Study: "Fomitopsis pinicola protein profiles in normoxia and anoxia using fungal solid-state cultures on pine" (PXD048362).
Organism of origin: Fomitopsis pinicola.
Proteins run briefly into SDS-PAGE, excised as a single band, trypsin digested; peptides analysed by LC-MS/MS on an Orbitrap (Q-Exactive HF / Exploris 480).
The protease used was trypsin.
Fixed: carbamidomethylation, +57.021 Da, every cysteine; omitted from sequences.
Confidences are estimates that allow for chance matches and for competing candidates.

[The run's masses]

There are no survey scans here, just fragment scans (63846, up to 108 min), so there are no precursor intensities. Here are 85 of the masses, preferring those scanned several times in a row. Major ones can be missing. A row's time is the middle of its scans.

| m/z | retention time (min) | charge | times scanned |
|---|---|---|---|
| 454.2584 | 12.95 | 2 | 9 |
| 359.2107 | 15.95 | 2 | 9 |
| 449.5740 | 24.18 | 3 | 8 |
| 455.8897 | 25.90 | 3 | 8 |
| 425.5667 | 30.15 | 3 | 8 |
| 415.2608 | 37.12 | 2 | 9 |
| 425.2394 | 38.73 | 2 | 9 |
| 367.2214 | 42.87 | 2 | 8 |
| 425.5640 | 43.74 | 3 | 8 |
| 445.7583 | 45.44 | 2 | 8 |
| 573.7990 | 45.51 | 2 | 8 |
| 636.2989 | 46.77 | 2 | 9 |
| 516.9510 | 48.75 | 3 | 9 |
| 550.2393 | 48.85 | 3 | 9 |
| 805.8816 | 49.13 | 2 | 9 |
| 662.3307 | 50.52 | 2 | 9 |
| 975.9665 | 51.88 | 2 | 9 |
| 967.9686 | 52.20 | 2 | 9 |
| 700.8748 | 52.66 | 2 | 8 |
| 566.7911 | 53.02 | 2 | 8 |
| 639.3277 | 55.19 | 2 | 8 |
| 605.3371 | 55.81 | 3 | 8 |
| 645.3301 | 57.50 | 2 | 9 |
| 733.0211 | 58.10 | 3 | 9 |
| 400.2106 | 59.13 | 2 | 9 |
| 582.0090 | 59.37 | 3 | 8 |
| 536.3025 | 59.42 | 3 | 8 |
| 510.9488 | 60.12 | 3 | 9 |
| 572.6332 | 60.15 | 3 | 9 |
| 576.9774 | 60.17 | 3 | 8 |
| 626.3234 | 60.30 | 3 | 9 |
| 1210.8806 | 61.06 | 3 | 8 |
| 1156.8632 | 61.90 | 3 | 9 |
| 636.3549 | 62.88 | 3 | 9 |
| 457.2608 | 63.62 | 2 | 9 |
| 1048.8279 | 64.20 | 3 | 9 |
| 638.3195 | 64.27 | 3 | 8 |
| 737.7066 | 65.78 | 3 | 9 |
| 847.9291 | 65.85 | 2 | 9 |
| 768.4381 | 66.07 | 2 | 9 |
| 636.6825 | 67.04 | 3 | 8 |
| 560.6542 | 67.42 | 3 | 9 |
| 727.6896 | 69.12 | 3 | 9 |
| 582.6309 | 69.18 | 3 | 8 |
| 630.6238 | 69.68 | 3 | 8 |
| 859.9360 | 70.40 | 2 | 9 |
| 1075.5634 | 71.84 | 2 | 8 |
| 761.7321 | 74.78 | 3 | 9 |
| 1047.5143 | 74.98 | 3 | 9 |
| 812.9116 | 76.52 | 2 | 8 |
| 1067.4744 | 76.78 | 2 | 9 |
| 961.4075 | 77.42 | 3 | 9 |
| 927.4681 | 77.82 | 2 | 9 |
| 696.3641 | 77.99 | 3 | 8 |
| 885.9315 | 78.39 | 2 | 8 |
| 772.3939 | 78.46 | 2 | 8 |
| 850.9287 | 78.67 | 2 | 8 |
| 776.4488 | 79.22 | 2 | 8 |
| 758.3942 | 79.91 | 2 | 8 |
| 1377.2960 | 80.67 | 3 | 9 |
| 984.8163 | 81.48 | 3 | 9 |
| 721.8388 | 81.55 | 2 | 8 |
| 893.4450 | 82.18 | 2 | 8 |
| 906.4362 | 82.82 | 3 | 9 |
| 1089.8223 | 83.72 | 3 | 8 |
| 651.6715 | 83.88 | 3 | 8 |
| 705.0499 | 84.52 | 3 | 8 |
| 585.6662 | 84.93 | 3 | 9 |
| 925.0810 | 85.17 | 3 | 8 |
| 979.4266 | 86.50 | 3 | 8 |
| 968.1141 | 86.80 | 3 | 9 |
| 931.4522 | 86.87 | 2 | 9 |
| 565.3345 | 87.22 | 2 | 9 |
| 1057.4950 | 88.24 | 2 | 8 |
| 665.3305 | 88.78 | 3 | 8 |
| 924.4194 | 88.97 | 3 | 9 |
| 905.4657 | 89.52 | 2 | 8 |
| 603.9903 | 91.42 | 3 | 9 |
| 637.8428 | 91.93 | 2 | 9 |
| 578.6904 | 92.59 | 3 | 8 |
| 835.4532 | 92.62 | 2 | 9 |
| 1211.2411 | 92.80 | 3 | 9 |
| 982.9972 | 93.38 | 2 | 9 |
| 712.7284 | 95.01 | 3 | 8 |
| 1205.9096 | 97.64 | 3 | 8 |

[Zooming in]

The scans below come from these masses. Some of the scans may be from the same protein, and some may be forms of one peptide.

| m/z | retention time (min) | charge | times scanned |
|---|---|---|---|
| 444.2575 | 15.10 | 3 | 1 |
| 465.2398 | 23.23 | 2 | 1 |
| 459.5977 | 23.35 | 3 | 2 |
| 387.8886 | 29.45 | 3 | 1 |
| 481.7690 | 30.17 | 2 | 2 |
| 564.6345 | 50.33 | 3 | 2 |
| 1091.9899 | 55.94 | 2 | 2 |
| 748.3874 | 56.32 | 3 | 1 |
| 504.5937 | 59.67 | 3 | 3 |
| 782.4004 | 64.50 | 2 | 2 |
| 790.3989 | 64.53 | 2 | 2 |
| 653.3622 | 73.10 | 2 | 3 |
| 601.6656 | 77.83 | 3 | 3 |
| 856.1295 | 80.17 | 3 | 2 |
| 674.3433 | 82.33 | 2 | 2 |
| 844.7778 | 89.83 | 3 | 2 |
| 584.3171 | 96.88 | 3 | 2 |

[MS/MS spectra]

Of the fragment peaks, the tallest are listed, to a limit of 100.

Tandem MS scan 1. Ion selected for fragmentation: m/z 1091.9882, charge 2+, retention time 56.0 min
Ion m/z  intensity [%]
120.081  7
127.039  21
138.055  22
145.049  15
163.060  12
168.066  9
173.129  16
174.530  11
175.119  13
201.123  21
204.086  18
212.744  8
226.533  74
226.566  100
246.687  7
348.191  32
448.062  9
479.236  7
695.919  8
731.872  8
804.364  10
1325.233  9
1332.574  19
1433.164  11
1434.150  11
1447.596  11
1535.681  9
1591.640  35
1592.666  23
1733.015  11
Match: TVFMLGSDGSQQEGNDAEAAR (confidence 0.90)
Source protein: Transketolase-like pyrimidine-binding domain-containing protein (FOMPIDRAFT_1155393, S8G5V1, Fomitopsis schrenkii)
Annotated peaks:
175.119,y1
1332.574,y13
1447.596,y14
201.123,b2
348.191,b3
479.236,b4
173.129,a2
120.081,imm(F)

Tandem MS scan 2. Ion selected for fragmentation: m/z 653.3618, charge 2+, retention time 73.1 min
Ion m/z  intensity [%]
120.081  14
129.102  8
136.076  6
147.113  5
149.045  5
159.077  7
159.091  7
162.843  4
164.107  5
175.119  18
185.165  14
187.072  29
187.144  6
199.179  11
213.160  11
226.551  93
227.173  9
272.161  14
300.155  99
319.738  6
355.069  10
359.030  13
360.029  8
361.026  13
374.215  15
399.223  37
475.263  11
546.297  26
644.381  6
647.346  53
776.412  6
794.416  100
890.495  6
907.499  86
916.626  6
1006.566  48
Match: DAIVLFTATGAAR (confidence 0.99)
Source protein: Transketolase-like pyrimidine-binding domain-containing protein (FOMPIDRAFT_1155393, S8G5V1, Fomitopsis schrenkii)
Annotated peaks:
175.119,y1
374.215,y4
475.263,y5
546.297,y6
647.346,y7
794.416,y8
907.499,y9
1006.566,y10
187.072,b2
300.155,b3
399.223,b4
776.412,y8-H2O
159.077,a2
272.161,a3
185.165,int IV-CO
213.160,int IV
120.081,imm(F)

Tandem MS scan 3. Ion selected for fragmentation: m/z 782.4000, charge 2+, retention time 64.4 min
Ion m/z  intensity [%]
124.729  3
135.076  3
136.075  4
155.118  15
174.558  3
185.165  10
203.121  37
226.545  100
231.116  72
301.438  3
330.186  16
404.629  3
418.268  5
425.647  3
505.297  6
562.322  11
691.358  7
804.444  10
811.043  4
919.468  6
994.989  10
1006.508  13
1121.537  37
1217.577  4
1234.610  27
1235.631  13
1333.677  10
Match: VMVIDSDLEGSTGLK (confidence 0.99)
Source protein: Transketolase-like pyrimidine-binding domain-containing protein (FOMPIDRAFT_1155393, S8G5V1, Fomitopsis schrenkii)
Annotated peaks:
418.268,y4
505.297,y5
562.322,y6
691.358,y7
804.444,y8
919.468,y9
1006.508,y10
1121.537,y11
1234.610,y12
1333.677,y13
231.116,b2
330.186,b3
1217.577,y12-NH3
203.121,a2

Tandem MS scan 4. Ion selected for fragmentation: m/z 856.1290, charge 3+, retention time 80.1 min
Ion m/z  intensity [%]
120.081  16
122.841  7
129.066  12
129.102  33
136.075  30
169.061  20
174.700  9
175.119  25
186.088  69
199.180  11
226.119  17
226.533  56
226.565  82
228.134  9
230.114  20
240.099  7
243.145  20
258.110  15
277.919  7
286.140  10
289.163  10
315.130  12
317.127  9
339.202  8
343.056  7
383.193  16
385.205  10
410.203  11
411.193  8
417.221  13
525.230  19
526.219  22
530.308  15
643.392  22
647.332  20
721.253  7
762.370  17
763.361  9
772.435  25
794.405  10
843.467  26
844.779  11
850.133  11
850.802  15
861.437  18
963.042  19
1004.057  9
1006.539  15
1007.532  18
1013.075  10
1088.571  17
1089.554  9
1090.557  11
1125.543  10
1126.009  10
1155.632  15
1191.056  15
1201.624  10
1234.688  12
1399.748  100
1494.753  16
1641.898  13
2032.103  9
Match: QEGLDVGLINKPTLNLVDEETIR (confidence 0.99)
Source protein: Transketolase-like pyrimidine-binding domain-containing protein (FOMPIDRAFT_1155393, S8G5V1, Fomitopsis schrenkii)
Annotated peaks:
175.119,y1
647.332,y5
762.370,y6
861.437,y7
1088.571,y9
1201.624,y10
1399.748,y12
1641.898,y14
963.042,y17++
258.110,b2
315.130,b3
1089.554,b20++
1004.057,y18-NH3++
240.099,b2-H2O
410.203,b4-H2O
411.193,b4-NH3
525.230,b5-H2O
526.219,b5-NH3
794.405,b8-H2O
230.114,a2
850.133,parent-H2O+++
286.140,int GLD

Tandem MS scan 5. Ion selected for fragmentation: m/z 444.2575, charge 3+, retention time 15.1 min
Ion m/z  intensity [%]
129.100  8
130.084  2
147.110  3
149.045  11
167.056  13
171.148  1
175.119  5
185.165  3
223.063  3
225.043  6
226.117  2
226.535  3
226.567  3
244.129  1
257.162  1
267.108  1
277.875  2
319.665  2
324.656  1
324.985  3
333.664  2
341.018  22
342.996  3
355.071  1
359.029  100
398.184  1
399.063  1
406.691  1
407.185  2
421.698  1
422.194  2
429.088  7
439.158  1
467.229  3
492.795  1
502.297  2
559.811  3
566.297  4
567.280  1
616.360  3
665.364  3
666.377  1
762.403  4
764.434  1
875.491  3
Match: VLDKLSKEEAAK (confidence 0.90)
Source protein: Transketolase-like pyrimidine-binding domain-containing protein (FOMPIDRAFT_1155393, S8G5V1, Fomitopsis schrenkii)
Annotated peaks:
762.403,y7
875.491,y8
502.297,y9++
559.811,y10++
616.360,y11++
185.165,a2
Probably mixed in: HEGDKVVVYER, 3+, precursor 444.23. Ions: y1 175.119, b4 439.158, y3 467.229, y4 566.297, y5 665.364, y6 764.434

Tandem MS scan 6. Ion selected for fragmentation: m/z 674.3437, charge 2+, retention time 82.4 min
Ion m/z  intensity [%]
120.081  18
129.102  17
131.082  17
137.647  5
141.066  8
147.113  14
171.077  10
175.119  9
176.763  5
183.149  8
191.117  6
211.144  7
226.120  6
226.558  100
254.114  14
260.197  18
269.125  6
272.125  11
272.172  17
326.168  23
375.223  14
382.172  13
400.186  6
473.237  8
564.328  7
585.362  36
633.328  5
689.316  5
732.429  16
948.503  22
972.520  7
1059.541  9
Match: (+42.01)-AGTQSEFPIDLK (confidence 0.99)
Source protein: Transketolase-like pyrimidine-binding domain-containing protein (FOMPIDRAFT_1155393, S8G5V1, Fomitopsis schrenkii)
Annotated peaks:
147.113,y1
260.197,y2
375.223,y3
585.362,y5
732.429,y6
948.503,y8
171.077,b2
272.125,b3
400.186,b4
129.102,y1-H2O
1059.541,y9-NH3
254.114,b3-H2O
382.172,b4-H2O
183.149,int PI-CO
211.144,int PI
326.168,int PID
473.237,int FPID
120.081,imm(F)

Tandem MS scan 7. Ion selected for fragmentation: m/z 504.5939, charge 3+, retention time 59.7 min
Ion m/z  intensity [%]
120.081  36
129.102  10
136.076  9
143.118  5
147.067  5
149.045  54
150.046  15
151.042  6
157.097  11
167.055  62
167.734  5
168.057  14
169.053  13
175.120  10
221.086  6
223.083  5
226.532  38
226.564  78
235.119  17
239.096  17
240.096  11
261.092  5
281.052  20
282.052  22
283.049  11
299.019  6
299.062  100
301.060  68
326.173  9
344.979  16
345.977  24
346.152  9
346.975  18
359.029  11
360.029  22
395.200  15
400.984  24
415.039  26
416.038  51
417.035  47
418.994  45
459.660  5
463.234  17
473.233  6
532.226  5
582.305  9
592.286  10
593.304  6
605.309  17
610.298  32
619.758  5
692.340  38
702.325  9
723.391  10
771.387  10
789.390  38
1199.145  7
Match: HPEVFIPSGIMER (confidence 0.99)
Source protein: Transketolase-like pyrimidine-binding domain-containing protein (FOMPIDRAFT_1155393, S8G5V1, Fomitopsis schrenkii)
Annotated peaks:
175.120,y1
605.309,y5
692.340,y6
789.390,y7
395.200,y7++
235.119,b2
463.234,b4
610.298,b5
723.391,b6
771.387,y7-H2O
346.152,b3-H2O
592.286,b5-H2O
582.305,a5
326.173,int PEV
120.081,imm(F)

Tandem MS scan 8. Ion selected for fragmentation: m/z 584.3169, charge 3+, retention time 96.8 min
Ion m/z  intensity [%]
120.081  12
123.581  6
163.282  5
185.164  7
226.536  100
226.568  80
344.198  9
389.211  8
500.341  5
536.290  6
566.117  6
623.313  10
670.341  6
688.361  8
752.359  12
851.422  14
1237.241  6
Match: VGTSPFVLVVESFNQK (confidence 0.90)
Source protein: Transketolase-like pyrimidine-binding domain-containing protein (FOMPIDRAFT_1155393, S8G5V1, Fomitopsis schrenkii)
Annotated peaks:
389.211,y3
536.290,y4
623.313,y5
752.359,y6
851.422,y7
688.361,b7
344.198,int PFV
120.081,imm(F)

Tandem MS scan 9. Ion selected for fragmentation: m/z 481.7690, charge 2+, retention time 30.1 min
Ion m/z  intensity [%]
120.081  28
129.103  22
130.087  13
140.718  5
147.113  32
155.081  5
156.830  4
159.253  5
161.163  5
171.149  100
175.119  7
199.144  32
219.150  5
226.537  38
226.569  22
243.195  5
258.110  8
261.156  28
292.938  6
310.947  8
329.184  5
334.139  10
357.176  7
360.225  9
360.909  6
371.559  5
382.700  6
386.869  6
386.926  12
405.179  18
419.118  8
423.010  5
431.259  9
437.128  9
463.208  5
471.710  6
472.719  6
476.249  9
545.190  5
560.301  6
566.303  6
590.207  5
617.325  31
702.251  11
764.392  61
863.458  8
Match: VVFGEAVNK (confidence 0.99)
Source protein: Transketolase-like pyrimidine-binding domain-containing protein (FOMPIDRAFT_1155393, S8G5V1, Fomitopsis schrenkii)
Annotated peaks:
147.113,y1
261.156,y2
360.225,y3
431.259,y4
560.301,y5
617.325,y6
764.392,y7
382.700,y7++
863.458,y8
199.144,b2
129.103,y1-H2O
130.087,y1-NH3
171.149,a2
258.110,int GEA
334.139,int FGE
357.176,int GEAV
405.179,int FGEA
120.081,imm(F)

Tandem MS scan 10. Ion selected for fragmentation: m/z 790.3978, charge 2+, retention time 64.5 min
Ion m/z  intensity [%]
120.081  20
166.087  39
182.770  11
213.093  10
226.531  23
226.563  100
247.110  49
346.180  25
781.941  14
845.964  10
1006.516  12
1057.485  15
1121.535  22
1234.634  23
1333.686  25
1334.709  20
Relative to scan 3, this peptide measures about 16.00 Da heavier. Recurring here: that scan's y10, y11, y12 and y13. Moved by the same mass: scan 3's b2 to 247.110, b3 to 346.180.
Match: VM(+15.99)VIDSDLEGSTGLK (confidence 0.90)
Source protein: Transketolase-like pyrimidine-binding domain-containing protein (FOMPIDRAFT_1155393, S8G5V1, Fomitopsis schrenkii)
Annotated peaks:
1006.516,y10
1121.535,y11
1234.634,y12
1333.686,y13
247.110,b2
346.180,b3
1057.485,b10-H2O

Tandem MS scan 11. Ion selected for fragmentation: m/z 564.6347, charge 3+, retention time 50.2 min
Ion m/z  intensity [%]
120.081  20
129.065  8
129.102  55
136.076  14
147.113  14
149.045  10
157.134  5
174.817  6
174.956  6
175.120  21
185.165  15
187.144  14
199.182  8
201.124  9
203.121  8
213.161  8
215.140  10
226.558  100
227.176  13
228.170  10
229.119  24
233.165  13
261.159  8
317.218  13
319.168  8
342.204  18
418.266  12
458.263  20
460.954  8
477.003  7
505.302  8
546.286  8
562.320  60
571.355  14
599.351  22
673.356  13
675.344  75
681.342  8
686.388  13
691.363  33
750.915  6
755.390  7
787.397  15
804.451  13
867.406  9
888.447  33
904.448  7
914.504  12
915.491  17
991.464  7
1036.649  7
Against scan 3, this peptide measures about 128.10 Da heavier. The peaks in common include that scan's y4, y5, y6, y7 and y8.
Match: KVMVIDSDLEGSTGLK (confidence 0.99)
Source protein: Transketolase-like pyrimidine-binding domain-containing protein (FOMPIDRAFT_1155393, S8G5V1, Fomitopsis schrenkii)
Annotated peaks:
147.113,y1
317.218,y3
418.266,y4
505.302,y5
562.320,y6
691.363,y7
804.451,y8
228.170,b2
571.355,b5
686.388,b6
888.447,b8
129.102,y1-H2O
201.124,y4-NH3++
673.356,y7-H2O

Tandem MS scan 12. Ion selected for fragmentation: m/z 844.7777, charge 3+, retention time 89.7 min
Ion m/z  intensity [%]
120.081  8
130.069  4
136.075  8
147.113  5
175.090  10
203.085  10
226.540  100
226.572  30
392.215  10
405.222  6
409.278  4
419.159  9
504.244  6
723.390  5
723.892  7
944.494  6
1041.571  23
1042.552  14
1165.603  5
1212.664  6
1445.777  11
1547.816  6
Match: MATDILNNITPHAVPYLYIGSTK (confidence 0.90)
Source protein: Transketolase-like pyrimidine-binding domain-containing protein (FOMPIDRAFT_1155393, S8G5V1, Fomitopsis schrenkii)
Annotated peaks:
147.113,y1
392.215,y4
944.494,y8
1041.571,y9
1445.777,y13
723.390,y13++
1165.603,y21++
203.085,b2
419.159,b4
175.090,a2
405.222,int PHAV
136.075,imm(Y)
723.892,y13++ 13C

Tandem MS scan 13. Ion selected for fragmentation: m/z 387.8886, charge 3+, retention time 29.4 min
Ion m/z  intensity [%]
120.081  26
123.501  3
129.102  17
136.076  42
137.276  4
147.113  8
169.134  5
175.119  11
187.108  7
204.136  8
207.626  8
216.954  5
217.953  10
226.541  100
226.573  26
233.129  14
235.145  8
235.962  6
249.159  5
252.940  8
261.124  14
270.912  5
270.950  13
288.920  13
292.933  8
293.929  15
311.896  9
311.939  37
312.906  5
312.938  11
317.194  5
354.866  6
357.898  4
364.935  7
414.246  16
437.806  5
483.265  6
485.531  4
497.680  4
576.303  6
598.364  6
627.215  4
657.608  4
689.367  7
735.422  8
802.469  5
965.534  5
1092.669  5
Match: VPYILKEDGK (confidence 0.99)
Source protein: Transketolase-like pyrimidine-binding domain-containing protein (FOMPIDRAFT_1155393, S8G5V1, Fomitopsis schrenkii)
Annotated peaks:
147.113,y1
204.136,y2
576.303,y5
802.469,y7
965.534,y8
483.265,y8++
354.866,y9+++
129.102,y1-H2O
187.108,y2-NH3
169.134,a2
136.076,imm(Y)

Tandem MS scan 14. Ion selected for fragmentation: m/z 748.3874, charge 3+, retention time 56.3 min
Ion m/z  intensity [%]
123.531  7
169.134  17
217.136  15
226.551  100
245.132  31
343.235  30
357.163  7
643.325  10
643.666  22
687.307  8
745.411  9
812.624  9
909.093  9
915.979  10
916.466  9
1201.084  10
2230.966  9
Match: LMAPGVADIEGSTHGHDVIPVK (confidence 0.60)
Source protein: Transketolase-like pyrimidine-binding domain-containing protein (FOMPIDRAFT_1155393, S8G5V1, Fomitopsis schrenkii), if the peptide is right
Annotated peaks:
343.235,y3
915.979,y18++
245.132,b2
217.136,a2

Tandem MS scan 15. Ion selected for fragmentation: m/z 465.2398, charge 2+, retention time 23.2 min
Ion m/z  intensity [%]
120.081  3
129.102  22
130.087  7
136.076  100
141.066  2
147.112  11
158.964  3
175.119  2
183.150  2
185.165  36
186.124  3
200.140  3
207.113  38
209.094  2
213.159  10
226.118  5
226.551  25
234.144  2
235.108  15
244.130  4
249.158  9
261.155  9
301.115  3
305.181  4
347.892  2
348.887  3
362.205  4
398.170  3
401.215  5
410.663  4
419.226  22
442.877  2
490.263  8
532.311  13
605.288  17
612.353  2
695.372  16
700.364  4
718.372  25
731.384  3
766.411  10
Match: YAYIGTNK (confidence 0.99)
Source protein: Transketolase-like pyrimidine-binding domain-containing protein (FOMPIDRAFT_1155393, S8G5V1, Fomitopsis schrenkii)
Annotated peaks:
147.112,y1
261.155,y2
362.205,y3
419.226,y4
532.311,y5
695.372,y6
766.411,y7
235.108,b2
398.170,b3
129.102,y1-H2O
130.087,y1-NH3
244.130,y2-NH3
401.215,y4-H2O
207.113,a2
136.076,imm(Y)

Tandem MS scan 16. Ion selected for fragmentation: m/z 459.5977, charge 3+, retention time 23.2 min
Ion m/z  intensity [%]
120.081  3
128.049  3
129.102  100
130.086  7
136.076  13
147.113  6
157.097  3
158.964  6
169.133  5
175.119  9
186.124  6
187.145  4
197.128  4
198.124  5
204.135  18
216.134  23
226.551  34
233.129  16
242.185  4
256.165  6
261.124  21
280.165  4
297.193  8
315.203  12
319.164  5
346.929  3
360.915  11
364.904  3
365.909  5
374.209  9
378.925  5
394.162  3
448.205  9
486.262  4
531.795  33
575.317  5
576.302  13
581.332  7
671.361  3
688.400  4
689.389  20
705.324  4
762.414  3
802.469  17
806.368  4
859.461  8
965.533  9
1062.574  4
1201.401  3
Compared with scan 13, this peptide measures about 215.13 Da heavier. The peaks in common include that scan's y1, y2, y5, y7 and y8.
Match: SKVPYILKEDGK (confidence 0.99)
Source protein: Transketolase-like pyrimidine-binding domain-containing protein (FOMPIDRAFT_1155393, S8G5V1, Fomitopsis schrenkii)
Annotated peaks:
147.113,y1
204.135,y2
319.164,y3
448.205,y4
576.302,y5
689.389,y6
802.469,y7
965.533,y8
1062.574,y9
531.795,y9++
581.332,y10++
216.134,b2
315.203,b3
575.317,b5
688.400,b6
129.102,y1-H2O
130.086,y1-NH3
186.124,y2-H2O
671.361,y6-H2O
198.124,b2-H2O
297.193,b3-H2O
169.133,int VP-CO
197.128,int VP
233.129,int PY-CO
242.185,int LK
261.124,int PY
374.209,int PYI
136.076,imm(Y)

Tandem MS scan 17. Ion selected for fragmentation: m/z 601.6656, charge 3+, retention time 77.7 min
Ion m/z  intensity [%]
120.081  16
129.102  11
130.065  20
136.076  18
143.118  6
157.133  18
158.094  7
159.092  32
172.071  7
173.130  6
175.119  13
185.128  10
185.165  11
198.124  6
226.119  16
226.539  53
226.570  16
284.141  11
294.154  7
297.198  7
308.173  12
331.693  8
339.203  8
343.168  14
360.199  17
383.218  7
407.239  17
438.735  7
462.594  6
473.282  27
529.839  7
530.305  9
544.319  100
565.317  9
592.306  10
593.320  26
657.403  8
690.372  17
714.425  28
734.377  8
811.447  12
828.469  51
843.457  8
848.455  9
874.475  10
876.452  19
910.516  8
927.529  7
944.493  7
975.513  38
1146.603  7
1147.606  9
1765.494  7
Match: LGHVWPWVNGIALANR (confidence 0.99)
Source protein: Transketolase-like pyrimidine-binding domain-containing protein (FOMPIDRAFT_1155393, S8G5V1, Fomitopsis schrenkii)
Annotated peaks:
175.119,y1
360.199,y3
473.282,y4
544.319,y5
657.403,y6
714.425,y7
828.469,y8
927.529,y9
308.173,b3
407.239,b4
593.320,b5
690.372,b6
876.452,b7
975.513,b8
158.094,y1-NH3
811.447,y8-NH3
910.516,y9-NH3
143.118,a2
848.455,a7
157.133,int IA-CO
172.071,int NG
185.128,int IA
284.141,int WP
294.154,int GHV
159.092,imm(W)

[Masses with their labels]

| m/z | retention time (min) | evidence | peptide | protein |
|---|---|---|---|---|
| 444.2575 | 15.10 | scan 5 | VLDKLSKEEAAK | Transketolase-like pyrimidine-binding domain-containing protein (S8G5V1) |
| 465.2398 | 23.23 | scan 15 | YAYIGTNK | Transketolase-like pyrimidine-binding domain-containing protein (S8G5V1) |
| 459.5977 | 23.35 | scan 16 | SKVPYILKEDGK | Transketolase-like pyrimidine-binding domain-containing protein (S8G5V1) |
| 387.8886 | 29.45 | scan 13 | VPYILKEDGK | Transketolase-like pyrimidine-binding domain-containing protein (S8G5V1) |
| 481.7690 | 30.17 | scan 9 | VVFGEAVNK | Transketolase-like pyrimidine-binding domain-containing protein (S8G5V1) |
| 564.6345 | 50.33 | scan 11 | KVMVIDSDLEGSTGLK | Transketolase-like pyrimidine-binding domain-containing protein (S8G5V1) |
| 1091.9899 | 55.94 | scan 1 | TVFMLGSDGSQQEGNDAEAAR | Transketolase-like pyrimidine-binding domain-containing protein (S8G5V1) |
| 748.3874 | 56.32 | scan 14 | LMAPGVADIEGSTHGHDVIPVK (uncertain) | Transketolase-like pyrimidine-binding domain-containing protein (S8G5V1), if the peptide is right |
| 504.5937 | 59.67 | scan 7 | HPEVFIPSGIMER | Transketolase-like pyrimidine-binding domain-containing protein (S8G5V1) |
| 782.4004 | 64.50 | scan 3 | VMVIDSDLEGSTGLK | Transketolase-like pyrimidine-binding domain-containing protein (S8G5V1) |
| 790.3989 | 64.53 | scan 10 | VM(+15.99)VIDSDLEGSTGLK | Transketolase-like pyrimidine-binding domain-containing protein (S8G5V1) |
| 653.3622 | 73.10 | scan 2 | DAIVLFTATGAAR | Transketolase-like pyrimidine-binding domain-containing protein (S8G5V1) |
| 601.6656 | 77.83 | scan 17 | LGHVWPWVNGIALANR | Transketolase-like pyrimidine-binding domain-containing protein (S8G5V1) |
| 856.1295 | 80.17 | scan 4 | QEGLDVGLINKPTLNLVDEETIR | Transketolase-like pyrimidine-binding domain-containing protein (S8G5V1) |
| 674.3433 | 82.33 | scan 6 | (+42.01)-AGTQSEFPIDLK | Transketolase-like pyrimidine-binding domain-containing protein (S8G5V1) |
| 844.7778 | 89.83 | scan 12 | MATDILNNITPHAVPYLYIGSTK | Transketolase-like pyrimidine-binding domain-containing protein (S8G5V1) |
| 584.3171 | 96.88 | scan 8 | VGTSPFVLVVESFNQK | Transketolase-like pyrimidine-binding domain-containing protein (S8G5V1) |

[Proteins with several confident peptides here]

- Scans 1, 2, 3, 4, 5, 6, 7, 8, 9, 10, 11, 12, 13, 15, 16 and 17: 15 peptides of Transketolase-like pyrimidine-binding domain-containing protein (FOMPIDRAFT_1155393, S8G5V1, Fomitopsis schrenkii). These scans cover residues 2-13, 44-56, 145-160, 163-183, 295-317, 324-360, 366-378, 488-499, 544-566, 568-583 and 603-610 of its 639 residues. Scan 14 may belong here too.